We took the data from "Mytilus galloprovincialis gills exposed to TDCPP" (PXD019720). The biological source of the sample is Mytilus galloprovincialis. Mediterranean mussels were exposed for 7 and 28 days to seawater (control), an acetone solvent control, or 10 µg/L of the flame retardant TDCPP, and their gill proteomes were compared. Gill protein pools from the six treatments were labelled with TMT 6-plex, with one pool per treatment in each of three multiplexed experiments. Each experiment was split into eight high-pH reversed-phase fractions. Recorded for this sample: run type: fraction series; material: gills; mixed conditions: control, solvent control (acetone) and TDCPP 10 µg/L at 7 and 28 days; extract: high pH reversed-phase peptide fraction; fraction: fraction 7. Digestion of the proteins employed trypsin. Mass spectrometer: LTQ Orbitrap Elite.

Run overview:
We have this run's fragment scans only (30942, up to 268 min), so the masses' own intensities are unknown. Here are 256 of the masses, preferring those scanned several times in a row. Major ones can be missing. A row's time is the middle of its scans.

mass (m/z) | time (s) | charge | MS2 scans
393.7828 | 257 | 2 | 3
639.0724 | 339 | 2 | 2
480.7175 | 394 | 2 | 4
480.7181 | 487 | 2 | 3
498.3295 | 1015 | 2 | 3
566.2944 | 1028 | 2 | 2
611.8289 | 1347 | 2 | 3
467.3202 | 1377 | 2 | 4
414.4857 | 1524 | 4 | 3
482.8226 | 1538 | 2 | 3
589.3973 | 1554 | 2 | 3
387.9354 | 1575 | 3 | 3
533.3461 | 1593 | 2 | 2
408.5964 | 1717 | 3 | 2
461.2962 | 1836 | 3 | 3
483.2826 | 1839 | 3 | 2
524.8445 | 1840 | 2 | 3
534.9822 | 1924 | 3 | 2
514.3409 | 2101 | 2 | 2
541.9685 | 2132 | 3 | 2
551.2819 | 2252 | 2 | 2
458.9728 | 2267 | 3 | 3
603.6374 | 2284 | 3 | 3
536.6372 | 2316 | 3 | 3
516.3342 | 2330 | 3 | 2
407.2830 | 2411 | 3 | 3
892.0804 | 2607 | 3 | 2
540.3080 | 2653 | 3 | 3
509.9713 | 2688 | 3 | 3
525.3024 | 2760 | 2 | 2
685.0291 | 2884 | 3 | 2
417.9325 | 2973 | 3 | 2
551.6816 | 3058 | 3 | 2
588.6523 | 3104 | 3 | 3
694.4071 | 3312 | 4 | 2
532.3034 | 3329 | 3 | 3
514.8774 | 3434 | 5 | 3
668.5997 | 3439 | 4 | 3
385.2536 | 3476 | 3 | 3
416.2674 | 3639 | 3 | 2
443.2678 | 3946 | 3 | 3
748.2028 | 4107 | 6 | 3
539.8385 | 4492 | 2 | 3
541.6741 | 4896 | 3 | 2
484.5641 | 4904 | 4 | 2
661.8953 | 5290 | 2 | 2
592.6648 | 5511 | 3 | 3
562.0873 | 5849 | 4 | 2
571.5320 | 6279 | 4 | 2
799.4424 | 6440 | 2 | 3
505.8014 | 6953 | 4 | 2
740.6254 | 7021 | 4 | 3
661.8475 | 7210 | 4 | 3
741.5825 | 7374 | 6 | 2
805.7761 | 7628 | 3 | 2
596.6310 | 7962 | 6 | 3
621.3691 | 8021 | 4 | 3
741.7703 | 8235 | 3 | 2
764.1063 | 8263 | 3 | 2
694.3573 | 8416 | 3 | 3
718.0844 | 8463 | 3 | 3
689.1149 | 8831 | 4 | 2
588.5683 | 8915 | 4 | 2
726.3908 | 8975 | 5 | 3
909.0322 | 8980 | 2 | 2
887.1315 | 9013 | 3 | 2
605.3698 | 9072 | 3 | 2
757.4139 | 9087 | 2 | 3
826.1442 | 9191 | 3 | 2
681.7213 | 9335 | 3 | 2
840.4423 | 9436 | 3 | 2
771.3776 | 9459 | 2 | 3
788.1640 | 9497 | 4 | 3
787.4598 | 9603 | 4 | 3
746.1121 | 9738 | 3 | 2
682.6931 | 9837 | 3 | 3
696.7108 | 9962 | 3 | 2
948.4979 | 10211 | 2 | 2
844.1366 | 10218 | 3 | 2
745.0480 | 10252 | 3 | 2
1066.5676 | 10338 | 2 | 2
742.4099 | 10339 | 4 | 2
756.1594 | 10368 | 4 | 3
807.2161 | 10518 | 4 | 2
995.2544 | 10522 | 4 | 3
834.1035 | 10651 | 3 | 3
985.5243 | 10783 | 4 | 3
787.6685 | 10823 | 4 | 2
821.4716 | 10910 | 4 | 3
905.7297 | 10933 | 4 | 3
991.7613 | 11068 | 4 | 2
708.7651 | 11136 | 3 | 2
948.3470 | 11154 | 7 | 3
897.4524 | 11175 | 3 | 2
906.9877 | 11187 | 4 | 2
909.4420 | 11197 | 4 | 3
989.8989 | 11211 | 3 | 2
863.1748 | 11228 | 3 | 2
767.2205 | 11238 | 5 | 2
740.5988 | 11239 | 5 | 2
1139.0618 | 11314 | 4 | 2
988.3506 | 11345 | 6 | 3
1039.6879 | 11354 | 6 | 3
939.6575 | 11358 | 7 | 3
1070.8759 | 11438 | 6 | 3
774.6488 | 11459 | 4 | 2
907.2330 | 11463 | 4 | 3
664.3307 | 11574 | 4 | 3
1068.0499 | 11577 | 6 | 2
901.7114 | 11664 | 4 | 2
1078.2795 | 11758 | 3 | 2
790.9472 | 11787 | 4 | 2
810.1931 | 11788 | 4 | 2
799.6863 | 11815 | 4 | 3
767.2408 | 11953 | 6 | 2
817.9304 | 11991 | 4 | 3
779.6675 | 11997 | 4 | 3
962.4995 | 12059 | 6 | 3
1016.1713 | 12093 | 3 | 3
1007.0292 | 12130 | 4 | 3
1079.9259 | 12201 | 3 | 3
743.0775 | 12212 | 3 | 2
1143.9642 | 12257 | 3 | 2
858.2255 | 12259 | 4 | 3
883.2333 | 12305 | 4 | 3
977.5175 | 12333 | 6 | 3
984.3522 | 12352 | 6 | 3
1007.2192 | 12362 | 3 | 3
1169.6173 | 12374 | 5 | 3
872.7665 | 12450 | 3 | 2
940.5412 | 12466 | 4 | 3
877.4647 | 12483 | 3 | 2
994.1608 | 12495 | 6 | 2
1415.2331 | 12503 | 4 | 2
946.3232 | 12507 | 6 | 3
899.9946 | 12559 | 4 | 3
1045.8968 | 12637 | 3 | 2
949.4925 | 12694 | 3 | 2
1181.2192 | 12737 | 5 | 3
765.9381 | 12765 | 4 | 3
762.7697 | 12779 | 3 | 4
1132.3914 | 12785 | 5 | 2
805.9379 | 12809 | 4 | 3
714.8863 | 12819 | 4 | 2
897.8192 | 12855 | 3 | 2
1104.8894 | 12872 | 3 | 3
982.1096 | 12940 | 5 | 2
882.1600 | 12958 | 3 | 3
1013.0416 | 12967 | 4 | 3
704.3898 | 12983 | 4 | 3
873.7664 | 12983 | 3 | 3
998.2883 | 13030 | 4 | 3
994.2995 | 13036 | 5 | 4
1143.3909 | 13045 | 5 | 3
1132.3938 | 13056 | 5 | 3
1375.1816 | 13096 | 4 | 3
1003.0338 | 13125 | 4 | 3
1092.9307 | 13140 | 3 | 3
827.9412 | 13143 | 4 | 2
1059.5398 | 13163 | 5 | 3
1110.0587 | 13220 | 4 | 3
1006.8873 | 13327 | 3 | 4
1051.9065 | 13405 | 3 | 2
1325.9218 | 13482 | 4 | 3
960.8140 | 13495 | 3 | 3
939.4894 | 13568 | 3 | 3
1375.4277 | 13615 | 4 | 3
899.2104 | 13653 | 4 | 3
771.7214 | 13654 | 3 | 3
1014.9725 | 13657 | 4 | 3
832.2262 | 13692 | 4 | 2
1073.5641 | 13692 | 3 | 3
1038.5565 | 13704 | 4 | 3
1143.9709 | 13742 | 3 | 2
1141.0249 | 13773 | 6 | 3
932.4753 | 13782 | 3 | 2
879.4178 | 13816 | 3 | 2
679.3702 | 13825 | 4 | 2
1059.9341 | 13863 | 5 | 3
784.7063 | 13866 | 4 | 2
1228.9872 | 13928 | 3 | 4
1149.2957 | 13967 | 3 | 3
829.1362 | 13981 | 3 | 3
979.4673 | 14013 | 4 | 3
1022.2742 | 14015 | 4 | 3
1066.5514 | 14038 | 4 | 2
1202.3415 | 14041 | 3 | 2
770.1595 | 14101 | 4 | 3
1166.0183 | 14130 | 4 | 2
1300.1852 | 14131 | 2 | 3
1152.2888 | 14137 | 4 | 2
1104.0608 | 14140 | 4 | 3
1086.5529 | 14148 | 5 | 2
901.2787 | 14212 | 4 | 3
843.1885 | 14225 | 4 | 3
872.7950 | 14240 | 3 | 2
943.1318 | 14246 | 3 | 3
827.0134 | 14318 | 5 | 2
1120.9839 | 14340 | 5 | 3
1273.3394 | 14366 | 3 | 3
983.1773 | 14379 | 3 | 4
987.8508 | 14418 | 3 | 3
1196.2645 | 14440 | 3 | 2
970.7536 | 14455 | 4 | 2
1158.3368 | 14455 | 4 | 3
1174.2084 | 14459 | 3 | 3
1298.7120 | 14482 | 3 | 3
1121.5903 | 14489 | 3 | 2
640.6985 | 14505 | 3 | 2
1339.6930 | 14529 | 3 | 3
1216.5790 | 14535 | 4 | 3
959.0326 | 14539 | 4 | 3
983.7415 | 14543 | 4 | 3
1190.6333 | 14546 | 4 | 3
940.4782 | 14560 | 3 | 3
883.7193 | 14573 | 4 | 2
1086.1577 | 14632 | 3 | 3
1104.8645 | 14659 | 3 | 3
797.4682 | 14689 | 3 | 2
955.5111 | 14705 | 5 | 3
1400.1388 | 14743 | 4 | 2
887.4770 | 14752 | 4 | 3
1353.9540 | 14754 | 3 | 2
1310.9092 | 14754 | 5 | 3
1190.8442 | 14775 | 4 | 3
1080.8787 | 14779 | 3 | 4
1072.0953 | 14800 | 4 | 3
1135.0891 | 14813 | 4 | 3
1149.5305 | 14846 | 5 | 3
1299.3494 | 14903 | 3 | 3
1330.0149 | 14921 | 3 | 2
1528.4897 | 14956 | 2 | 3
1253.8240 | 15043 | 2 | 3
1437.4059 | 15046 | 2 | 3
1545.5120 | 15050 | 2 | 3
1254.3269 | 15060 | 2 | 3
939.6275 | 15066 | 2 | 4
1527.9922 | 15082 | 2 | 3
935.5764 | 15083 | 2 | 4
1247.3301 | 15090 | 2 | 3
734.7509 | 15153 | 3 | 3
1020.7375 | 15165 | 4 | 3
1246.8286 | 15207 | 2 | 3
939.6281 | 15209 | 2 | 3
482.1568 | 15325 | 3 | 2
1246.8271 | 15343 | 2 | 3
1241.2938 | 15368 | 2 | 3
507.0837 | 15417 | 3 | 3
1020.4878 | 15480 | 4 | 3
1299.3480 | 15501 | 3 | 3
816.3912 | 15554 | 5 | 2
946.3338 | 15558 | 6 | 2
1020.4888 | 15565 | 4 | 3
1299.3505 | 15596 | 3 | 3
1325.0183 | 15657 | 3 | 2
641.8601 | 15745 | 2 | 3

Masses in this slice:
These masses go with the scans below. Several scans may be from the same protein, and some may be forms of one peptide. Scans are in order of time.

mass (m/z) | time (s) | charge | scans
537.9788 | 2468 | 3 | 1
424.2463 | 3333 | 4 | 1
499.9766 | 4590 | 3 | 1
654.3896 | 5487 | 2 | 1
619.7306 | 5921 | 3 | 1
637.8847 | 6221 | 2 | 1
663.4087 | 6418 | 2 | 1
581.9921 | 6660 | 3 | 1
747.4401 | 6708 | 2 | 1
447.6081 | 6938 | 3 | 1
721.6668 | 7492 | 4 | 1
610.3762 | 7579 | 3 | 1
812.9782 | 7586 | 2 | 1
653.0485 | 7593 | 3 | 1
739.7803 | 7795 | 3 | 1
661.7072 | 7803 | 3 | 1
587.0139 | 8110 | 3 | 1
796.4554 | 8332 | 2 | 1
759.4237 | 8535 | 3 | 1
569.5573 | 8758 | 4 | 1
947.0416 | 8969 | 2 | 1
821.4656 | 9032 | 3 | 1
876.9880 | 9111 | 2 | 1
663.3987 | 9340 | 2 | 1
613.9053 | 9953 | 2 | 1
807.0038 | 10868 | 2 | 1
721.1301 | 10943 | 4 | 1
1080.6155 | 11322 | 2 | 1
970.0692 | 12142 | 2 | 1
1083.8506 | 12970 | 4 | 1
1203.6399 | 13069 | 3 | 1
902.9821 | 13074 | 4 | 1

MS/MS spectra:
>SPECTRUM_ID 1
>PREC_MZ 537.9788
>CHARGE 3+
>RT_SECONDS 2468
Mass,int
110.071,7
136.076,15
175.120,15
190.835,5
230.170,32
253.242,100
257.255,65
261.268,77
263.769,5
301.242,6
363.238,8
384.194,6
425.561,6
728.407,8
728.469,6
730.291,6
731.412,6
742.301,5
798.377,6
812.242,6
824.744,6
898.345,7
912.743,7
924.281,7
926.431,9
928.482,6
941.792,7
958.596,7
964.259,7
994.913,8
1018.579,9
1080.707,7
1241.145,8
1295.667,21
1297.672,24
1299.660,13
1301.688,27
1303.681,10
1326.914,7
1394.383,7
Annotated peaks: 175.12 y(1) +R, 798.38 y(7), 926.43 y(9) +AG, 958.60 b(6), 301.24 a(1), 136.08 Y immonium, 230.17 intact tag
Candidate: [TMT6plex]-VK[TMT6plex]AGSGNTYTR - fairly high, 90%

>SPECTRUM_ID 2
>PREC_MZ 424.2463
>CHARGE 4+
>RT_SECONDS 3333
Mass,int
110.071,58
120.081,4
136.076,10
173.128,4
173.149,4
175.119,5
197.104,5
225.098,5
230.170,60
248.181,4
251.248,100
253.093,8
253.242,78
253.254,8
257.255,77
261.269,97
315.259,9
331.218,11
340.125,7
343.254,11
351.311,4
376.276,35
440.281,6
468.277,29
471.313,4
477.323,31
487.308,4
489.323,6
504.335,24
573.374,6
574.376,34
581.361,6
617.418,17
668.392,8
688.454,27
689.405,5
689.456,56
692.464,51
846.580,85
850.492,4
Annotated peaks: 376.28 y(1) +K[TMT6plex], 477.32 y(2) +T, 574.38 y(3) +P, 689.41 y(4) +D, 331.22 b(1) +[TMT6plex]-T, 468.28 b(2) +H, 581.36 b(3) +L, 668.39 b(4) +S, 850.49 b(6)-H2O, 440.28 a(2), 340.13 internal-SHD, 110.07 H immonium, 230.17 intact tag
Candidate: [TMT6plex]-THLSLSHDPTK[TMT6plex] - high, 99%

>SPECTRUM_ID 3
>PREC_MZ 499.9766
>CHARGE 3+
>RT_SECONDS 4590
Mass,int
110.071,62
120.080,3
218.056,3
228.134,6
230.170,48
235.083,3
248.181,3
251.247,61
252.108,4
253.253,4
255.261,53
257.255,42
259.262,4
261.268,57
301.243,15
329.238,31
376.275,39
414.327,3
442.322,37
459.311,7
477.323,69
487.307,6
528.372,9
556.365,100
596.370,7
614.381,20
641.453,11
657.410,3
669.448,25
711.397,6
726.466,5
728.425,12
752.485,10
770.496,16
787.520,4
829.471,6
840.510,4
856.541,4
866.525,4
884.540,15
Annotated peaks: 376.28 y(1) +K[TMT6plex], 477.32 y(2) +T, 614.38 y(3) +H, 728.43 y(4) +N, 829.47 y(5) +T, 329.24 b(1) +[TMT6plex]-V, 442.32 b(2) +I, 556.37 b(3) +N, 669.45 b(4) +I, 770.50 b(5) +T, 884.54 b(6) +N, 459.31 y(2)-H2O, 596.37 y(3)-H2O, 711.40 y(4)-NH3, 752.49 b(5)-H2O, 866.53 b(6)-H2O, 301.24 a(1), 414.33 a(2), 528.37 a(3), 641.45 a(4), 856.54 a(6), 228.13 internal-IN, 252.11 internal-NH, 110.07 H immonium, 230.17 intact tag
Candidate: [TMT6plex]-VINITNHTK[TMT6plex] - high, 99%

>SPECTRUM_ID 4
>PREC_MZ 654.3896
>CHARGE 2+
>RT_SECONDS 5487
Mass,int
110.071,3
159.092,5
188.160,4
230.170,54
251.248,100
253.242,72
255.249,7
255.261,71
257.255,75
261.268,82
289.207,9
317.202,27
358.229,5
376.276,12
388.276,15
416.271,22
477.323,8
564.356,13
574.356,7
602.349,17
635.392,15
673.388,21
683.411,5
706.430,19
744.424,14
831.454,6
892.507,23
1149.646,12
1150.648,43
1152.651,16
Annotated peaks: 376.28 y(1) +K[TMT6plex], 477.32 y(2) +T, 564.36 y(3) +S, 635.39 y(4) +A, 706.43 y(5) +A, 892.51 y(6) +W, 317.20 b(1) +[TMT6plex]-S, 416.27 b(2) +V, 602.35 b(3) +W, 673.39 b(4) +A, 744.42 b(5) +A, 831.45 b(6) +S, 289.21 a(1), 388.28 a(2), 574.36 a(3), 159.09 W immonium, 230.17 intact tag
Candidate: [TMT6plex]-SVWAASTK[TMT6plex] - high, 99%

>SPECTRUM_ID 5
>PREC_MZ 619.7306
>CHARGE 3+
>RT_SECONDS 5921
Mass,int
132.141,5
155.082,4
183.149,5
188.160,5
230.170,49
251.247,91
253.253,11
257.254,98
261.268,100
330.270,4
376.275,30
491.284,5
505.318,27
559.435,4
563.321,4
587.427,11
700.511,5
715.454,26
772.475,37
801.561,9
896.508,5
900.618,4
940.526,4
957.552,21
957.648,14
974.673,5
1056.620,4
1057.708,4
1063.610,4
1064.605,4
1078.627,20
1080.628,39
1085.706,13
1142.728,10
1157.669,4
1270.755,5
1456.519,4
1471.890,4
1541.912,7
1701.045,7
Annotated peaks: 376.28 y(1) +K[TMT6plex], 505.32 y(2) +E, 715.45 y(4) +PL, 772.48 y(5) +G, 957.55 y(7) +GQ, 1056.62 y(8) +V, 1157.67 y(9) +T, 1270.76 y(10) +I, 587.43 b(1) +[TMT6plex]-K[TMT6plex], 700.51 b(2) +I, 801.56 b(3) +T, 900.62 b(4) +V, 957.65 b(5) +G, 1085.71 b(6) +Q, 1142.73 b(7) +G, 940.53 y(7)-NH3, 559.44 a(1), 1057.71 a(6), 230.17 intact tag
Candidate: [TMT6plex]-K[TMT6plex]ITVGQGPLEK[TMT6plex] - high, 99%

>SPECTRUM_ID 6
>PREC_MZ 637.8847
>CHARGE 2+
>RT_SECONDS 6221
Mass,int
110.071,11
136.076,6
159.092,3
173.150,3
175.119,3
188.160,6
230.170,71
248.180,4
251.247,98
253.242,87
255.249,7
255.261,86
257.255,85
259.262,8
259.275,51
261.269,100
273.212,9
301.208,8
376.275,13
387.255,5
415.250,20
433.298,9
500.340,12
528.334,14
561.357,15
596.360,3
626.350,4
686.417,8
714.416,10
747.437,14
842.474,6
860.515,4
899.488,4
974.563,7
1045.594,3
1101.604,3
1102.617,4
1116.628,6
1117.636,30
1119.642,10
Annotated peaks: 376.28 y(1) +K[TMT6plex], 433.30 y(2) +G, 561.36 y(3) +Q, 747.44 y(4) +W, 860.52 y(5) +L, 974.56 y(6) +N, 301.21 b(1) +[TMT6plex]-A, 415.25 b(2) +N, 528.33 b(3) +L, 714.42 b(4) +W, 842.47 b(5) +Q, 899.49 b(6) +G, 273.21 a(1), 387.26 a(2), 500.34 a(3), 686.42 a(4), 159.09 W immonium, 230.17 intact tag
Candidate: [TMT6plex]-ANLWQGK[TMT6plex] - high, 99%

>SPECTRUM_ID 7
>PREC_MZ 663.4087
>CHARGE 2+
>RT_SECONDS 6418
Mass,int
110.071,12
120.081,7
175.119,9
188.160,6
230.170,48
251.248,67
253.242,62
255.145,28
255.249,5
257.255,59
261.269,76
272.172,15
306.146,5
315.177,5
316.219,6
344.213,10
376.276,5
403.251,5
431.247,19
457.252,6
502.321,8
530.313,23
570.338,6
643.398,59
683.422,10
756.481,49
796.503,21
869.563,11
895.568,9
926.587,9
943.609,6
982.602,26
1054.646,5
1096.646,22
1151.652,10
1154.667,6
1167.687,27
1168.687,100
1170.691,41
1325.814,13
Annotated peaks: 175.12 y(1) +R, 272.17 y(2) +P, 457.25 y(4) +GQ, 570.34 y(5) +I, 683.42 y(6) +I, 796.50 y(7) +L, 895.57 y(8) +V, 982.60 y(9) +S, 344.21 b(1) +[TMT6plex]-N, 431.25 b(2) +S, 530.31 b(3) +V, 643.40 b(4) +L, 756.48 b(5) +I, 869.56 b(6) +I, 926.59 b(7) +G, 1054.65 b(8) +Q, 255.15 y(2)-NH3, 316.22 a(1), 403.25 a(2), 502.32 a(3), 1325.81 precursor, 230.17 intact tag
Candidate: [TMT6plex]-NSVLIIGQPR - high, 99%

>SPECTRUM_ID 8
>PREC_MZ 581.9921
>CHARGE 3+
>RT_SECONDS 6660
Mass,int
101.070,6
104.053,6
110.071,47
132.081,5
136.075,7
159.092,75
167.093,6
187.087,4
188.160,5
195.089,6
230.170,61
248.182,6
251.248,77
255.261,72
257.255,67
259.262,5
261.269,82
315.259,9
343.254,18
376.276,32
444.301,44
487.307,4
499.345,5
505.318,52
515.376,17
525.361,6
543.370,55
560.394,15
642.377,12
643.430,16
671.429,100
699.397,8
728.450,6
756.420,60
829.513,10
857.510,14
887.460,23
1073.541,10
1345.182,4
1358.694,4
Annotated peaks: 376.28 y(1) +K[TMT6plex], 505.32 y(2) +E, 642.38 y(3) +H, 699.40 y(4) +G, 756.42 y(5) +G, 887.46 y(6) +M, 1073.54 y(7) +W, 343.25 b(1) +[TMT6plex]-I, 444.30 b(2) +T, 543.37 b(3) +V, 671.43 b(4) +Q, 857.51 b(5) +W, 487.31 y(2)-H2O, 525.36 b(3)-H2O, 315.26 a(1), 515.38 a(3), 643.43 a(4), 829.51 a(5), 167.09 internal-GH-CO, 195.09 internal-GH, 101.07 Q immonium, 104.05 M immonium, 110.07 H immonium, 159.09 W immonium, 230.17 intact tag
Candidate: [TMT6plex]-ITVQWMGGHEK[TMT6plex] - high, 99%

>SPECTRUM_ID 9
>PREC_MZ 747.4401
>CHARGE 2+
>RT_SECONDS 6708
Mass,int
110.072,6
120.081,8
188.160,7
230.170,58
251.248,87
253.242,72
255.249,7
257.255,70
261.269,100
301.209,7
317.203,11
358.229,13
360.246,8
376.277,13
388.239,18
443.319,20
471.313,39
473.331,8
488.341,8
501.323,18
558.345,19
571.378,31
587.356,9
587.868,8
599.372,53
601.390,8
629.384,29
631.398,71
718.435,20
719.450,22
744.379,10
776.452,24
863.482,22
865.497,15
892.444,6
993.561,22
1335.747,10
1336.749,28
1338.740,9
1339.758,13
Annotated peaks: 376.28 y(1) +K[TMT6plex], 631.40 y(4) +PGT, 718.44 y(5) +S, 865.50 y(6) +F, 993.56 y(8) +GA, 317.20 b(1) +[TMT6plex]-S, 388.24 b(2) +A, 501.32 b(3) +L, 558.35 b(4) +G, 629.38 b(5) +A, 776.45 b(6) +F, 863.48 b(7) +S, 360.25 a(2), 473.33 a(3), 601.39 a(5), 120.08 F immonium, 230.17 intact tag
Candidate: [TMT6plex]-SALGAFSPGTK[TMT6plex] - high, 99%

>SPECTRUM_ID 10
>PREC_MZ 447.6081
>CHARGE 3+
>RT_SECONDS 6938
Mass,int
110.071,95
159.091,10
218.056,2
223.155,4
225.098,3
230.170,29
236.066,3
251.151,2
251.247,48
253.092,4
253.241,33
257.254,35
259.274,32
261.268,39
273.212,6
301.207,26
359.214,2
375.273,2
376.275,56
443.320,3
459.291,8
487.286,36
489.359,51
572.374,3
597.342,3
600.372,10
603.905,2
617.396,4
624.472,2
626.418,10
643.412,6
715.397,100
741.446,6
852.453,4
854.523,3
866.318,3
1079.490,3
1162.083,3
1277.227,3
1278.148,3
Annotated peaks: 376.28 y(1) +K[TMT6plex], 489.36 y(2) +L, 626.42 y(3) +H, 741.45 y(4) +D, 854.52 y(5) +L, 301.21 b(1) +[TMT6plex]-A, 487.29 b(2) +W, 600.37 b(3) +L, 715.40 b(4) +D, 852.45 b(5) +H, 273.21 a(1), 459.29 a(2), 572.37 a(3), 223.16 internal-HL-CO, 225.10 internal-DH-CO, 251.15 internal-HL, 253.09 internal-DH, 110.07 H immonium, 159.09 W immonium, 230.17 intact tag
Candidate: [TMT6plex]-AWLDHLK[TMT6plex] - high, 99%

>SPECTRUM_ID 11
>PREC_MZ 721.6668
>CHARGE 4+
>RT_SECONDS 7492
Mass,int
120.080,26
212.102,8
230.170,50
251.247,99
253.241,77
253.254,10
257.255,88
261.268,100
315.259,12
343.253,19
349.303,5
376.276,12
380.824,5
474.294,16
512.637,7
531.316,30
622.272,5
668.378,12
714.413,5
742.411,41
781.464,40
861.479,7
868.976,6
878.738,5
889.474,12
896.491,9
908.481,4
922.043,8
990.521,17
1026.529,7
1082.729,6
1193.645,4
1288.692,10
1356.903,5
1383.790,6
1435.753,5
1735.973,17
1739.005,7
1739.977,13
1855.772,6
Annotated peaks: 376.28 y(1) +K[TMT6plex], 668.38 y(3) +YE, 781.46 y(4) +L, 896.49 y(5) +D, 343.25 b(1) +[TMT6plex]-I, 474.29 b(2) +M, 531.32 b(3) +G, 742.41 b(5) +PN, 889.47 b(6) +F, 990.52 b(7) +T, 315.26 a(1), 714.41 a(5), 861.48 a(6), 120.08 F immonium, 230.17 intact tag
Candidate: [TMT6plex]-IMGPNFTPGK[TMT6plex]K[TMT6plex]EDLYEK[TMT6plex] - high, 99%

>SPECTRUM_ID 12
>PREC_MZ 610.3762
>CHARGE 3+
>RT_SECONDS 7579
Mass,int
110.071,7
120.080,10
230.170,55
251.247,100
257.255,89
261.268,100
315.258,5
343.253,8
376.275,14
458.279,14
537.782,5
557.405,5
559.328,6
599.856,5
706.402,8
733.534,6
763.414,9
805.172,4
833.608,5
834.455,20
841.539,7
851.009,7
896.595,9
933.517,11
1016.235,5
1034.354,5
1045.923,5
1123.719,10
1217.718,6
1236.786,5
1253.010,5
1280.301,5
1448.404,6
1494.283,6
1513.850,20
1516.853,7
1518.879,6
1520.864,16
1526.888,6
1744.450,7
Annotated peaks: 376.28 y(1) +K[TMT6plex], 733.53 y(2) +K[TMT6plex], 896.60 y(3) +Y, 1123.72 y(6) +GAV, 343.25 b(1) +[TMT6plex]-L, 458.28 b(2) +D, 559.33 b(3) +T, 706.40 b(4) +F, 763.41 b(5) +G, 834.46 b(6) +A, 933.52 b(7) +V, 315.26 a(1), 120.08 F immonium, 230.17 intact tag
Candidate: [TMT6plex]-LDTFGAVYK[TMT6plex]K[TMT6plex] - high, 99%

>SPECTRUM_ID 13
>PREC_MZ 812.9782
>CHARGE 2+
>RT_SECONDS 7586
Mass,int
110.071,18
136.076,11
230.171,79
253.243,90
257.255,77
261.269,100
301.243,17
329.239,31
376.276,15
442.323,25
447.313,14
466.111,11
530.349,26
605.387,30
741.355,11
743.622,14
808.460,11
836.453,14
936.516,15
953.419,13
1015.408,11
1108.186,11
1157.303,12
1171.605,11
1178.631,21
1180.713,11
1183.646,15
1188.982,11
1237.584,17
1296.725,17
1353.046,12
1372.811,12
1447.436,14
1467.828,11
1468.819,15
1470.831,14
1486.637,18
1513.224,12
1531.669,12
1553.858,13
Annotated peaks: 376.28 y(1) +K[TMT6plex], 447.31 y(2) +A, 1183.65 y(8), 1296.73 y(9) +L, 329.24 b(1) +[TMT6plex]-V, 442.32 b(2) +L, 605.39 b(3) +Y, 836.45 b(5) +AC[Carbamidomethyl], 530.35 y(3)-H2O, 301.24 a(1), 808.46 a(5), 136.08 Y immonium, 230.17 intact tag
Candidate: [TMT6plex]-VLYAC[Carbamidomethyl]QLTAK[TMT6plex] - high, 99%

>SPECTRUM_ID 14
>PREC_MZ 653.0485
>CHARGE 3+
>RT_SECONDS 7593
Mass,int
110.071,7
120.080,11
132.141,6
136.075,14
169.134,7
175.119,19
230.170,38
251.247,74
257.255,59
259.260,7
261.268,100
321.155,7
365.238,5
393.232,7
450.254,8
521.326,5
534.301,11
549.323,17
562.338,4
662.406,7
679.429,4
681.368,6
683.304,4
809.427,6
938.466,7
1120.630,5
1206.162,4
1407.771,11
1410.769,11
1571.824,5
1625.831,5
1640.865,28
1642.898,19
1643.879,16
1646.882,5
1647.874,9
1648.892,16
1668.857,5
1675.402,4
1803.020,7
Annotated peaks: 175.12 y(1) +R, 534.30 y(4) +PVY, 681.37 y(5) +F, 809.43 y(6) +Q, 938.47 y(7) +E, 393.23 b(1) +[TMT6plex]-Y, 450.25 b(2) +G, 549.32 b(3) +V, 662.41 b(4) +I, 321.16 y(2)-NH3, 365.24 a(1), 521.33 a(3), 120.08 F immonium, 136.08 Y immonium, 230.17 intact tag
Candidate: [TMT6plex]-YGVIK[TMT6plex]EQFPVYR - high, 99%

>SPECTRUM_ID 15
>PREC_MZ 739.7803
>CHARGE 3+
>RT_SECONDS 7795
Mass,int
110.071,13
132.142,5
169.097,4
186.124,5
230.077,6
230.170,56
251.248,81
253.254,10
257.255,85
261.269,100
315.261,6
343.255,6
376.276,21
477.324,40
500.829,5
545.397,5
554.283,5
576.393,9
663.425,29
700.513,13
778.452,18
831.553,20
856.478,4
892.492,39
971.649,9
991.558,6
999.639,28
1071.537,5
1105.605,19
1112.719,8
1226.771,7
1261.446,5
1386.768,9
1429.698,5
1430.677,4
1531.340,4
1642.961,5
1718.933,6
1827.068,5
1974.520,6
Annotated peaks: 376.28 y(1) +K[TMT6plex], 477.32 y(2) +T, 576.39 y(3) +V, 663.43 y(4) +S, 778.45 y(5) +D, 892.49 y(6) +N, 991.56 y(7) +V, 1105.61 y(8) +N, 1386.77 y(11) +PAI, 343.26 b(1) +[TMT6plex]-L, 700.51 b(2) +K[TMT6plex], 831.55 b(3) +M, 999.64 b(5) +PA, 1112.72 b(6) +I, 1226.77 b(7) +N, 315.26 a(1), 971.65 a(5), 230.17 intact tag
Candidate: [TMT6plex]-LK[TMT6plex]MPAINVNDSVTK[TMT6plex] - high, 99%

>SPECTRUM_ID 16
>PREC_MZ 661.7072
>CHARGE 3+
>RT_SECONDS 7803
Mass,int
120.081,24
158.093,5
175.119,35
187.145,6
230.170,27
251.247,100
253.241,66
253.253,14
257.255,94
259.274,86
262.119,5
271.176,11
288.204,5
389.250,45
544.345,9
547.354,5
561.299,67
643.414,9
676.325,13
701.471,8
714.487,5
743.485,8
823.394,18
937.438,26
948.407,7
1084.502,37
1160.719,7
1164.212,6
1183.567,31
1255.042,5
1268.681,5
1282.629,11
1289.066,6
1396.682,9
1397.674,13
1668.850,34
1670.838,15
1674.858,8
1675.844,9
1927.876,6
Annotated peaks: 175.12 y(1) +R, 288.20 y(2) +L, 389.25 y(3) +T, 561.30 y(5) +GD, 676.33 y(6) +D, 823.39 y(7) +F, 937.44 y(8) +N, 1084.50 y(9) +F, 1183.57 y(10) +V, 1396.68 y(12) +NV, 701.47 b(2) +[TMT6plex]-K[TMT6plex]N, 1160.72 b(6), 158.09 y(1)-NH3, 271.18 y(2)-NH3, 120.08 F immonium, 230.17 intact tag, 1397.67 y(12) iso1
Candidate: [TMT6plex]-K[TMT6plex]NVVFNFDGDTLR - high, 99%

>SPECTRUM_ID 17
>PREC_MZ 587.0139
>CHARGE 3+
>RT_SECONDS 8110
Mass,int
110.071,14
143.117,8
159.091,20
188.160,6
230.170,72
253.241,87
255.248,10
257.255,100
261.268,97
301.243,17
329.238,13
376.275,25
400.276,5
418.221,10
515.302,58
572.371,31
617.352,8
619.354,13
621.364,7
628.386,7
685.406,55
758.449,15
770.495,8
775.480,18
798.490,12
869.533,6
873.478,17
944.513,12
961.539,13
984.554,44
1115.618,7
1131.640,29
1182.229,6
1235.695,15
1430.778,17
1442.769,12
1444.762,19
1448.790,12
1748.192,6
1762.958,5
Annotated peaks: 376.28 y(1) +K[TMT6plex], 775.48 y(4) +WGR, 961.54 y(6) +AD, 1131.64 y(8) +GL, 329.24 b(1) +[TMT6plex]-V, 400.28 b(2) +A, 515.30 b(3) +D, 628.39 b(4) +I, 685.41 b(5) +G, 798.49 b(6) +L, 869.53 b(7) +A, 984.55 b(8) +D, 572.37 y(3)-NH3, 758.45 y(4)-NH3, 873.48 y(5)-NH3, 944.51 y(6)-NH3, 301.24 a(1), 770.50 a(6), 159.09 W immonium, 230.17 intact tag
Candidate: [TMT6plex]-VADIGLADWGRK[TMT6plex] - high, 99%

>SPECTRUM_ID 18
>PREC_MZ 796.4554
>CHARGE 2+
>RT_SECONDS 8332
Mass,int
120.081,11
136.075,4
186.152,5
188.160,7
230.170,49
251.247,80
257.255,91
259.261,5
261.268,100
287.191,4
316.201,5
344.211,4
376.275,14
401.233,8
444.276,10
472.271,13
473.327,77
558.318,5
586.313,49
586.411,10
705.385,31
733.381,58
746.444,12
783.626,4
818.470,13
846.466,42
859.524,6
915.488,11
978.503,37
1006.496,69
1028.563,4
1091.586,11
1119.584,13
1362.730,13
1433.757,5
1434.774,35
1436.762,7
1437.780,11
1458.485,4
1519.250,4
Annotated peaks: 376.28 y(1) +K[TMT6plex], 473.33 y(2) +P, 586.41 y(3) +L, 746.44 y(4) +C[Carbamidomethyl], 859.52 y(5) +L, 287.19 b(1) +[TMT6plex]-G, 344.21 b(2) +G, 401.23 b(3) +G, 472.27 b(4) +A, 586.31 b(5) +N, 733.38 b(6) +F, 846.47 b(7) +L, 1006.50 b(8) +C[Carbamidomethyl], 1119.58 b(9) +L, 444.28 a(4), 558.32 a(5), 705.39 a(6), 818.47 a(7), 978.50 a(8), 1091.59 a(9), 120.08 F immonium, 230.17 intact tag
Candidate: [TMT6plex]-GGGANFLC[Carbamidomethyl]LPK[TMT6plex] - high, 99%

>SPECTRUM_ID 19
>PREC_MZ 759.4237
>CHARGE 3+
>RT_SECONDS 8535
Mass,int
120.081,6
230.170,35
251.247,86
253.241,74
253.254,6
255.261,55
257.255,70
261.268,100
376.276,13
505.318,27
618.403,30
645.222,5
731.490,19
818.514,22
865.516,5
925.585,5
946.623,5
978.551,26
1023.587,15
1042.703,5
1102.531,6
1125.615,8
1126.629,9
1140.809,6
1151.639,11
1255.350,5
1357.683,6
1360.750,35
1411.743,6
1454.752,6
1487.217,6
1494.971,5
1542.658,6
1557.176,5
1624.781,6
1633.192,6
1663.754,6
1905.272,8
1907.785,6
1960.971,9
Annotated peaks: 376.28 y(1) +K[TMT6plex], 505.32 y(2) +E, 618.40 y(3) +L, 731.49 y(4) +L, 818.51 y(5) +S, 978.55 y(6) +C[Carbamidomethyl], 1125.62 y(7) +F, 1411.74 y(10) +SAQ, 865.52 b(3) +[TMT6plex]-DK[TMT6plex]Y, 1023.59 b(5) +SA, 1151.64 b(6) +Q, 120.08 F immonium, 230.17 intact tag
Candidate: [TMT6plex]-DK[TMT6plex]YSAQFC[Carbamidomethyl]SLLEK[TMT6plex] - high, 99%

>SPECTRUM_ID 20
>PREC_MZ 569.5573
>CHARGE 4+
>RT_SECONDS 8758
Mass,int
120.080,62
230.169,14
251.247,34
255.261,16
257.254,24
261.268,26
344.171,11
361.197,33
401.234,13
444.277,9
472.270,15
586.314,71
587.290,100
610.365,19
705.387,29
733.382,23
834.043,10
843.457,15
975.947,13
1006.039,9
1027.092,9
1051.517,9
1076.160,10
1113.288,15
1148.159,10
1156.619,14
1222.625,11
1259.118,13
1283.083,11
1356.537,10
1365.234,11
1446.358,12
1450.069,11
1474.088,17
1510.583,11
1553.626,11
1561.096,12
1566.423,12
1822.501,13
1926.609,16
Relative to scan 18, the neutral mass is about 683.30 Da heavier. Shared peaks include that scan's b(3), b(4), b(5) and b(6). Shifted by that mass: that scan's y(2) to 1156.62 (y(7) here).
Annotated peaks: 361.20 y(2) +WR, 587.29 y(4) +PE, 1156.62 y(7) +PK[TMT6plex]D, 401.23 b(3) +[TMT6plex]-GGG, 472.27 b(4) +A, 586.31 b(5) +N, 733.38 b(6) +F, 344.17 y(2)-NH3, 444.28 a(4), 705.39 a(6), 120.08 F immonium, 230.17 intact tag
Candidate: [TMT6plex]-GGGANFLC[Carbamidomethyl]LPK[TMT6plex]DPEWR - fairly high, 90%

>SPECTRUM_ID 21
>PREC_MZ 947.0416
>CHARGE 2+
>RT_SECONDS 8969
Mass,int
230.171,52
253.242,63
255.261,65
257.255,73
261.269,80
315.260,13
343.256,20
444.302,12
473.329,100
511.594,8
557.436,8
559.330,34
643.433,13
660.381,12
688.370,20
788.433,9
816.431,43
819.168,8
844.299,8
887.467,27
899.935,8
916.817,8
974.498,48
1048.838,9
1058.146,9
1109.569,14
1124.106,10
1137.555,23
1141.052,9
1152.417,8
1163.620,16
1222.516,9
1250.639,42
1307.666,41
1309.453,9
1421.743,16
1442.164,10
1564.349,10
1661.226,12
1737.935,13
Annotated peaks: 473.33 y(2) +PK[TMT6plex], 643.43 y(4) +GL, 343.26 b(1) +[TMT6plex]-L, 444.30 b(2) +T, 559.33 b(3) +D, 688.37 b(4) +E, 816.43 b(5) +Q, 887.47 b(6) +A, 974.50 b(7) +S, 1137.56 b(8) +Y, 1250.64 b(9) +L, 1307.67 b(10) +G, 315.26 a(1), 660.38 a(4), 788.43 a(5), 1109.57 a(8), 230.17 intact tag
Candidate: [TMT6plex]-LTDEQASYLGLPK[TMT6plex] - high, 99%

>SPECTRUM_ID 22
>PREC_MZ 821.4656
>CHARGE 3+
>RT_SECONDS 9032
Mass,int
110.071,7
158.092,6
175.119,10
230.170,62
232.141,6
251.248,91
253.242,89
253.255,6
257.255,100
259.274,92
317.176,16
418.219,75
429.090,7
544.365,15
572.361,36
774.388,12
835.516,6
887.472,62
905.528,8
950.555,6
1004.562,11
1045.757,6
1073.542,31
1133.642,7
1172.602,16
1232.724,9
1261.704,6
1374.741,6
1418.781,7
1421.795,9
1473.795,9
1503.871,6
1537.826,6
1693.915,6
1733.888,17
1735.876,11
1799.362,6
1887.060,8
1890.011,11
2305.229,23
Annotated peaks: 175.12 y(1) +R, 232.14 y(2) +G, 418.22 y(3) +W, 774.39 y(7), 887.47 y(8) +I, 1073.54 y(10) +AD, 1172.60 y(11) +V, 572.36 b(3) +[Acetyl]-TAK[TMT6plex], 158.09 y(1)-NH3, 544.37 a(3), 230.17 intact tag
Candidate: [Acetyl]-TAK[TMT6plex]PTYK[TMT6plex]VADIGLADWGR - fairly high, 90%

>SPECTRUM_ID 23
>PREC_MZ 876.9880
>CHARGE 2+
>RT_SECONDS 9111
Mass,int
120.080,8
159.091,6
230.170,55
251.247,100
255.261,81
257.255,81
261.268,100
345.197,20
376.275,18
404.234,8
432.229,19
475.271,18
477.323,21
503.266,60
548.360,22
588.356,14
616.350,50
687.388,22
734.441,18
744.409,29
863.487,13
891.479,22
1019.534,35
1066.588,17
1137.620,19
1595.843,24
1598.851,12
Annotated peaks: 376.28 y(1) +K[TMT6plex], 477.32 y(2) +T, 548.36 y(3) +A, 734.44 y(4) +W, 1066.59 y(7) +GFQ, 1137.62 y(8) +A, 345.20 b(1) +[TMT6plex]-D, 432.23 b(2) +S, 503.27 b(3) +A, 616.35 b(4) +I, 687.39 b(5) +A, 744.41 b(6) +G, 891.48 b(7) +F, 1019.53 b(8) +Q, 404.23 a(2), 475.27 a(3), 588.36 a(4), 863.49 a(7), 120.08 F immonium, 159.09 W immonium, 230.17 intact tag
Candidate: [TMT6plex]-DSAIAGFQWATK[TMT6plex] - high, 99%

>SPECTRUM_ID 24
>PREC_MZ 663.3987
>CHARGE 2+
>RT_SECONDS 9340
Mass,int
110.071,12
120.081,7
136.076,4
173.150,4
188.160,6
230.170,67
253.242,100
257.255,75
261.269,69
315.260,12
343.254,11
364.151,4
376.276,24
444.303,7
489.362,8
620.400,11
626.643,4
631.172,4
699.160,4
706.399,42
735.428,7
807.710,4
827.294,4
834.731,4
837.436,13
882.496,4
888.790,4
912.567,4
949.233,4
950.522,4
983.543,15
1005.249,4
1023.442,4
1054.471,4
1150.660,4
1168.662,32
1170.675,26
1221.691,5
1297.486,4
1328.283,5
Annotated peaks: 376.28 y(1) +K[TMT6plex], 489.36 y(2) +I, 620.40 y(3) +M, 735.43 y(4) +D, 882.50 y(5) +F, 983.54 y(6) +T, 343.25 b(1) +[TMT6plex]-L, 444.30 b(2) +T, 706.40 b(4) +FD, 837.44 b(5) +M, 950.52 b(6) +I, 315.26 a(1), 364.15 internal-TFD, 120.08 F immonium, 230.17 intact tag
Candidate: [TMT6plex]-LTFDMIK[TMT6plex] - high, 99%

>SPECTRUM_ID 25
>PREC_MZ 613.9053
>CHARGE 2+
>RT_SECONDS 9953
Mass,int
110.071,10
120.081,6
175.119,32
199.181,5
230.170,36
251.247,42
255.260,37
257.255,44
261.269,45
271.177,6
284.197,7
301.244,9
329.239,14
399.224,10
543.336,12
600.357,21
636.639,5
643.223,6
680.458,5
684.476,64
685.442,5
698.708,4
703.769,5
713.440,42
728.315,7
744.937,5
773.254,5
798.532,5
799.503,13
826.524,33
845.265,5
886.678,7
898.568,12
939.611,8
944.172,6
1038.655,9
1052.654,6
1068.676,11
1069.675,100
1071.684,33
Annotated peaks: 175.12 y(1) +R, 684.48 y(6), 799.50 y(7) +D, 898.57 y(8) +V, 329.24 b(1) +[TMT6plex]-V, 543.34 b(3) +VD, 600.36 b(4) +G, 713.44 b(5) +L, 826.52 b(6) +L, 939.61 b(7) +I, 271.18 y(2)-NH3, 301.24 a(1), 685.44 a(5), 798.53 a(6), 284.20 internal-GLL, 399.22 internal-DGLL, 230.17 intact tag
Candidate: [TMT6plex]-VVDGLLILR - high, 99%

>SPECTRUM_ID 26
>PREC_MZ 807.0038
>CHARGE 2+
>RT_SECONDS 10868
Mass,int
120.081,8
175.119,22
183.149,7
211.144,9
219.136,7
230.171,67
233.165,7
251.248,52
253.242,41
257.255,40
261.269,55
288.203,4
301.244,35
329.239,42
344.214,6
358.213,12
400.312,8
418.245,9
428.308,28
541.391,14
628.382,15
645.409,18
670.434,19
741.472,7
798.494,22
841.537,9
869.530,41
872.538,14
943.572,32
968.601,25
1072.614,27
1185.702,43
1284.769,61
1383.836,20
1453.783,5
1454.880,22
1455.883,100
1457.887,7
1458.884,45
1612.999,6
Annotated peaks: 175.12 y(1) +R, 288.20 y(2) +I, 645.41 y(5) +PIF, 872.54 y(8) +GAV, 943.57 y(9) +A, 1072.61 y(10) +E, 1185.70 y(11) +I, 1284.77 y(12) +V, 329.24 b(1) +[TMT6plex]-V, 428.31 b(2) +V, 541.39 b(3) +I, 670.43 b(4) +E, 741.47 b(5) +A, 798.49 b(6) +G, 869.53 b(7) +A, 968.60 b(8) +V, 418.25 y(3)-NH3, 628.38 y(5)-NH3, 301.24 a(1), 400.31 a(2), 841.54 a(7), 1613.00 precursor, 183.15 internal-PI-CO, 211.14 internal-PI, 358.21 internal-PIF, 120.08 F immonium, 230.17 intact tag
Candidate: [TMT6plex]-VVIEAGAVPIFIR - high, 99%

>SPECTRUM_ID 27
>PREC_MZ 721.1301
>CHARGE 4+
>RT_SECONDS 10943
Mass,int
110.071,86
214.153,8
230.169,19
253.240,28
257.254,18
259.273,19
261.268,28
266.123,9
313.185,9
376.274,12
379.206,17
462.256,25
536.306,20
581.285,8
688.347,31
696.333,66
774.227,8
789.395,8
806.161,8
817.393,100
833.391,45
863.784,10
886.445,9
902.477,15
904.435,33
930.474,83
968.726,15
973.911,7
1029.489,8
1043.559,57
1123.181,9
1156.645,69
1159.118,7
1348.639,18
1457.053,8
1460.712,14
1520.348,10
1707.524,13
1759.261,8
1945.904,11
Annotated peaks: 376.27 y(1) +K[TMT6plex], 536.31 y(2) +C[Carbamidomethyl], 696.33 y(3) +C[Carbamidomethyl], 833.39 y(4) +H, 904.44 y(5) +A, 462.26 b(2) +[TMT6plex]-MT, 688.35 b(4) +PE, 817.39 b(5) +E, 930.47 b(6) +L, 1043.56 b(7) +L, 1156.65 b(8) +L, 789.40 a(5), 902.48 a(6), 266.12 internal-HQ, 313.19 internal-QIA, 379.21 internal-LHQ, 110.07 H immonium, 230.17 intact tag
Candidate: [TMT6plex]-MTPEELLLHQIAMLQAHC[Carbamidomethyl]C[Carbamidomethyl]K[TMT6plex] - high, 99%

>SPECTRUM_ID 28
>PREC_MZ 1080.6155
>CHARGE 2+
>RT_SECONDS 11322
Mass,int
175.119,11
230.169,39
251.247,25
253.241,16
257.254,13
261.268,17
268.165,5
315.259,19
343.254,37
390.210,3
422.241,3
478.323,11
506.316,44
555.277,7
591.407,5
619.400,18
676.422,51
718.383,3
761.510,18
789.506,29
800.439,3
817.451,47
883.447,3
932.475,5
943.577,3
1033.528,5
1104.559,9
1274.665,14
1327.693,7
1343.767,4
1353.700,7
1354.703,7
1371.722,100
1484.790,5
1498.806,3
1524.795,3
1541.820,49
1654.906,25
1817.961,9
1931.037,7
Annotated peaks: 175.12 y(1) +R, 390.21 y(3) +SQ, 718.38 y(6) +QTV, 817.45 y(7) +V, 932.48 y(8) +D, 1033.53 y(9) +T, 1104.56 y(10) +A, 1274.67 y(12) +GL, 1371.72 y(13) +P, 1484.79 y(14) +L, 1541.82 y(15) +G, 1654.91 y(16) +I, 1817.96 y(17) +Y, 343.25 b(1) +[TMT6plex]-L, 506.32 b(2) +Y, 619.40 b(3) +I, 676.42 b(4) +G, 789.51 b(5) +L, 943.58 b(7) +PG, 1343.77 b(11), 1353.70 y(13)-H2O, 1354.70 y(13)-NH3, 1524.80 y(15)-NH3, 315.26 a(1), 478.32 a(2), 591.41 a(3), 761.51 a(5), 268.17 internal-GLP, 555.28 internal-PGLATD, 230.17 intact tag
Candidate: [TMT6plex]-LYIGLPGLATDVQTVSQR - high, 99%

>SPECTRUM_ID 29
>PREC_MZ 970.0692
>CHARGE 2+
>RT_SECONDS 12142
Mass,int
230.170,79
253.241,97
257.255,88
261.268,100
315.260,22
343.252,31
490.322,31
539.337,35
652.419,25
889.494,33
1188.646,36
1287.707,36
Annotated peaks: 539.34 y(2) +YK[TMT6plex], 652.42 y(3) +L, 343.25 b(1) +[TMT6plex]-L, 490.32 b(2) +F, 889.49 b(6), 1188.65 b(9) +LEG, 1287.71 b(10) +V, 315.26 a(1), 230.17 intact tag
Candidate: [TMT6plex]-LFLNGDLEGVLYK[TMT6plex] - high, 98%

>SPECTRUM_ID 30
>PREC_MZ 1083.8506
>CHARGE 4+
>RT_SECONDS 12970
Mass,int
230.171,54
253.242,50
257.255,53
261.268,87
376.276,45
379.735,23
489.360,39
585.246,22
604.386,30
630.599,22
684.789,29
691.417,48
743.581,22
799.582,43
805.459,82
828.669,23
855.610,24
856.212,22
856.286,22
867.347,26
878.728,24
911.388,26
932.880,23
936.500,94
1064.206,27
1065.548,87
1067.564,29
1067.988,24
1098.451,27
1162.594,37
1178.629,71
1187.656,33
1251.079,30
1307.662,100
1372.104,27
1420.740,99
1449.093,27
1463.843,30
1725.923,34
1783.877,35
Annotated peaks: 376.28 y(1) +K[TMT6plex], 489.36 y(2) +L, 604.39 y(3) +D, 691.42 y(4) +S, 805.46 y(5) +N, 936.50 y(6) +M, 1065.55 y(7) +E, 1178.63 y(8) +L, 1307.66 y(9) +E, 1420.74 y(10) +L, 799.58 b(3) +[TMT6plex]-IVK[TMT6plex], 230.17 intact tag
Candidate: [TMT6plex]-IVK[TMT6plex]PQGEK[TMT6plex]PDEFEQSISQALLELEMNSDLK[TMT6plex] - fairly high, 90%

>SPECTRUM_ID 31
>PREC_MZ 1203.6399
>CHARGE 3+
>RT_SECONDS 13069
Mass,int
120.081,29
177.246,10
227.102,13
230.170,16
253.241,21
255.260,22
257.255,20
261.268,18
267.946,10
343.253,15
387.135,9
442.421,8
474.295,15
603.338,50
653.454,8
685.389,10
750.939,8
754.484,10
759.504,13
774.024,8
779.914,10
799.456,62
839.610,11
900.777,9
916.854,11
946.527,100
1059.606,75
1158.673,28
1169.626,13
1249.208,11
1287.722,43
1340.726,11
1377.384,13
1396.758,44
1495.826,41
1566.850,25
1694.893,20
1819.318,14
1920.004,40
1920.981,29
Annotated peaks: 759.50 y(4), 1169.63 y(7) +YSC[Carbamidomethyl], 1396.76 y(10) +GGI, 1495.83 y(11) +V, 1566.85 y(12) +A, 1694.89 y(13) +Q, 1920.98 y(15) +PE, 343.25 b(1) +[TMT6plex]-I, 474.30 b(2) +M, 603.34 b(3) +E, 799.46 b(5) +PV, 946.53 b(6) +F, 1059.61 b(7) +L, 1158.67 b(8) +V, 1287.72 b(9) +E, 227.10 internal-EP, 387.14 internal-C[Carbamidomethyl]PE, 685.39 internal-PVFLVE, 120.08 F immonium, 230.17 intact tag
Candidate: [TMT6plex]-IMEPVFLVEIQC[Carbamidomethyl]PEQAVGGIYSC[Carbamidomethyl]LNK[TMT6plex]R - high, 99%

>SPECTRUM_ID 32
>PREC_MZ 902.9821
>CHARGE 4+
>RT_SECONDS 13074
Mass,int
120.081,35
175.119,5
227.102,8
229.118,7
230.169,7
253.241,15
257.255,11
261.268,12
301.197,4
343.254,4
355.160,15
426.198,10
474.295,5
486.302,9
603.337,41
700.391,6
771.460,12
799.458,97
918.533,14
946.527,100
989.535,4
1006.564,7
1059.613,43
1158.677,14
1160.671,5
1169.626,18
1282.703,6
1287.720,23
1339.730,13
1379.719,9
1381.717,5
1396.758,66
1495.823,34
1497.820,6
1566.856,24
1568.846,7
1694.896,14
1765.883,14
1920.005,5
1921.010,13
Same neutral mass as scan 31, at another charge and at about the same time. Recurring here: that scan's b(7), b(8), b(9), y(7), y(10), y(11), y(12) and y(15).
Annotated peaks: 175.12 y(1) +R, 1006.56 y(6), 1169.63 y(7) +Y, 1282.70 y(8) +I, 1339.73 y(9) +G, 1396.76 y(10) +G, 1495.82 y(11) +V, 1566.86 y(12) +A, 1921.01 y(15) +PEQ, 343.25 b(1) +[TMT6plex]-I, 474.30 b(2) +M, 603.34 b(3) +E, 700.39 b(4) +P, 799.46 b(5) +V, 946.53 b(6) +F, 1059.61 b(7) +L, 1158.68 b(8) +V, 1287.72 b(9) +E, 989.54 y(6)-NH3, 1379.72 y(10)-NH3, 771.46 a(5), 918.53 a(6), 227.10 internal-EP, 229.12 internal-VE, 355.16 internal-PEQ, 426.20 internal-PEQA, 120.08 F immonium, 230.17 intact tag
Candidate: [TMT6plex]-IMEPVFLVEIQC[Carbamidomethyl]PEQAVGGIYSC[Carbamidomethyl]LNK[TMT6plex]R - high, 99%

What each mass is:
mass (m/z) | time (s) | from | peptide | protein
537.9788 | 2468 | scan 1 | [TMT6plex]-VK[TMT6plex]AGSGNTYTR | Short-chain collagen C4-like (A0A8B6FC70)
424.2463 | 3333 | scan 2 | [TMT6plex]-THLSLSHDPTK[TMT6plex] | C-1-tetrahydrofolate synthase, cytoplasmic (A0A8B6GBK5)
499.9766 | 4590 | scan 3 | [TMT6plex]-VINITNHTK[TMT6plex] | MSP domain-containing protein (A0A8B6GKV7)
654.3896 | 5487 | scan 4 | [TMT6plex]-SVWAASTK[TMT6plex] | non-specific serine/threonine protein kinase (A0A8B6DTD9)
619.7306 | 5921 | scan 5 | [TMT6plex]-K[TMT6plex]ITVGQGPLEK[TMT6plex] | C-1-tetrahydrofolate synthase, cytoplasmic (A0A8B6GBK5)
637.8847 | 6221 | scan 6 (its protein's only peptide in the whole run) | [TMT6plex]-ANLWQGK[TMT6plex] | Sulfatase-modifying factor enzyme-like domain-containing protein (A0A8B6D9H6) (rests on one peptide)
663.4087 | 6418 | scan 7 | [TMT6plex]-NSVLIIGQPR | Probable aminopeptidase NPEPL1 (A0A8B6E1B2)
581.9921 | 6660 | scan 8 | [TMT6plex]-ITVQWMGGHEK[TMT6plex] | MSP domain-containing protein (A0A8B6GKV7)
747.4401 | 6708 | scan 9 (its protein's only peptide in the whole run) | [TMT6plex]-SALGAFSPGTK[TMT6plex] | Uncharacterized protein (A0A8B6EUN1) (rests on one peptide)
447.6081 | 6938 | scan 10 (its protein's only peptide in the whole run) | [TMT6plex]-AWLDHLK[TMT6plex] | Rho guanine nucleotide exchange factor 7 (A0A8B6HHG5) (rests on one peptide)
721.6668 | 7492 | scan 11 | [TMT6plex]-IMGPNFTPGK[TMT6plex]K[TMT6plex]EDLYEK[TMT6plex] | Elongation factor 2 (A0A8B6EYD8)
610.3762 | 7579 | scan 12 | [TMT6plex]-LDTFGAVYK[TMT6plex]K[TMT6plex] | 40S ribosomal protein S7 (A0A8B6BS10)
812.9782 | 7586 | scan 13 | [TMT6plex]-VLYAC[Carbamidomethyl]QLTAK[TMT6plex] | Elongation factor 2 (A0A8B6EYD8)
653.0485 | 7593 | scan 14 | [TMT6plex]-YGVIK[TMT6plex]EQFPVYR | Endoplasmic reticulum resident protein 29 (A0A8B6FHR2)
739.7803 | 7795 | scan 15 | [TMT6plex]-LK[TMT6plex]MPAINVNDSVTK[TMT6plex] | Adenosylhomocysteinase (A0A8B6DSL8)
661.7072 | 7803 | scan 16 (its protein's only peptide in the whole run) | [TMT6plex]-K[TMT6plex]NVVFNFDGDTLR | Uncharacterized protein (A0A8B6EUQ5) (rests on one peptide)
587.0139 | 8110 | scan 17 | [TMT6plex]-VADIGLADWGRK[TMT6plex] | Adenosylhomocysteinase (A0A8B6DSL8)
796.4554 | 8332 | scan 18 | [TMT6plex]-GGGANFLC[Carbamidomethyl]LPK[TMT6plex] | Short-chain collagen C4-like (A0A8B6FC70)
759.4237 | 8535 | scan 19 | [TMT6plex]-DK[TMT6plex]YSAQFC[Carbamidomethyl]SLLEK[TMT6plex] | non-specific serine/threonine protein kinase (A0A8B6DTD9)
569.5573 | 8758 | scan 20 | [TMT6plex]-GGGANFLC[Carbamidomethyl]LPK[TMT6plex]DPEWR | Short-chain collagen C4-like (A0A8B6FC70)
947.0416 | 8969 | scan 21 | [TMT6plex]-LTDEQASYLGLPK[TMT6plex] | Adenosylhomocysteinase (A0A8B6DSL8)
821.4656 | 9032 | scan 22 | [Acetyl]-TAK[TMT6plex]PTYK[TMT6plex]VADIGLADWGR | Adenosylhomocysteinase (A0A8B6DSL8)
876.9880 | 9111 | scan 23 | [TMT6plex]-DSAIAGFQWATK[TMT6plex] | Elongation factor 2 (A0A8B6EYD8)
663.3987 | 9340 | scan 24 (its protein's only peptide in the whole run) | [TMT6plex]-LTFDMIK[TMT6plex] | Amidase (A0A8B6FM78) (rests on one peptide)
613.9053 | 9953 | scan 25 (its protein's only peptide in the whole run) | [TMT6plex]-VVDGLLILR | Peptidyl-prolyl cis-trans isomerase (A0A8B6F8T9) (rests on one peptide)
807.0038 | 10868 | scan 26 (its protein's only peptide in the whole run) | [TMT6plex]-VVIEAGAVPIFIR | Importin subunit alpha (A0A8B6EZB4) (rests on one peptide)
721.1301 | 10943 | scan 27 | [TMT6plex]-MTPEELLLHQIAMLQAHC[Carbamidomethyl]C[Carbamidomethyl]K[TMT6plex] | non-specific serine/threonine protein kinase (A0A8B6DTD9)
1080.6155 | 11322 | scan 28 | [TMT6plex]-LYIGLPGLATDVQTVSQR | Proteasome subunit beta (A0A8B6BEW3)
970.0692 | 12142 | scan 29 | [TMT6plex]-LFLNGDLEGVLYK[TMT6plex] | Endoplasmic reticulum resident protein 29 (A0A8B6FHR2)
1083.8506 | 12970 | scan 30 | [TMT6plex]-IVK[TMT6plex]PQGEK[TMT6plex]PDEFEQSISQALLELEMNSDLK[TMT6plex] | 40S ribosomal protein S7 (A0A8B6BS10)
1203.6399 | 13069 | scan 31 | [TMT6plex]-IMEPVFLVEIQC[Carbamidomethyl]PEQAVGGIYSC[Carbamidomethyl]LNK[TMT6plex]R | Elongation factor 2 (A0A8B6EYD8)
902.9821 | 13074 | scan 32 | [TMT6plex]-IMEPVFLVEIQC[Carbamidomethyl]PEQAVGGIYSC[Carbamidomethyl]LNK[TMT6plex]R | Elongation factor 2 (A0A8B6EYD8)

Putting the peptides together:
- Scans 1, 18 and 20: 3 peptides of Short-chain collagen C4-like (MGAL_10B013661, A0A8B6FC70). These scans cover residues 64-74 and 101-116 of its 249 residues.
- Scans 2 and 5: 2 peptides of C-1-tetrahydrofolate synthase, cytoplasmic (MGAL_10B025990, A0A8B6GBK5). These scans cover residues 541-551 and 865-875 of its 933 residues.
- Scans 3 and 8: 2 peptides of MSP domain-containing protein (MGAL_10B081579, A0A8B6GKV7). These scans cover residues 568-576 and 579-589 of its 1410 residues.
- Scans 4, 19 and 27: 3 peptides of non-specific serine/threonine protein kinase (MGAL_10B009719, A0A8B6DTD9). These scans cover residues 253-265, 348-355 and 452-471 of its 536 residues.
- Scans 11, 13, 23, 31 and 32: 4 peptides of Elongation factor 2 (MGAL_10B026869, A0A8B6EYD8). These scans cover residues 413-429, 661-672, 712-721 and 724-750 of its 842 residues.
- Scans 12 and 30: 2 peptides of 40S ribosomal protein S7 (MGAL_10B002301, A0A8B6BS10). These scans cover residues 8-37 and 169-178 of its 193 residues.
- Scans 14 and 29: 2 peptides of Endoplasmic reticulum resident protein 29 (MGAL_10B002933, A0A8B6FHR2). These scans cover residues 99-123 of its 257 residues.
- Scans 15, 17, 21 and 22: 4 peptides of Adenosylhomocysteinase (MGAL_10B091492, A0A8B6DSL8). These scans cover residues 2-20, 174-187 and 410-422 of its 433 residues.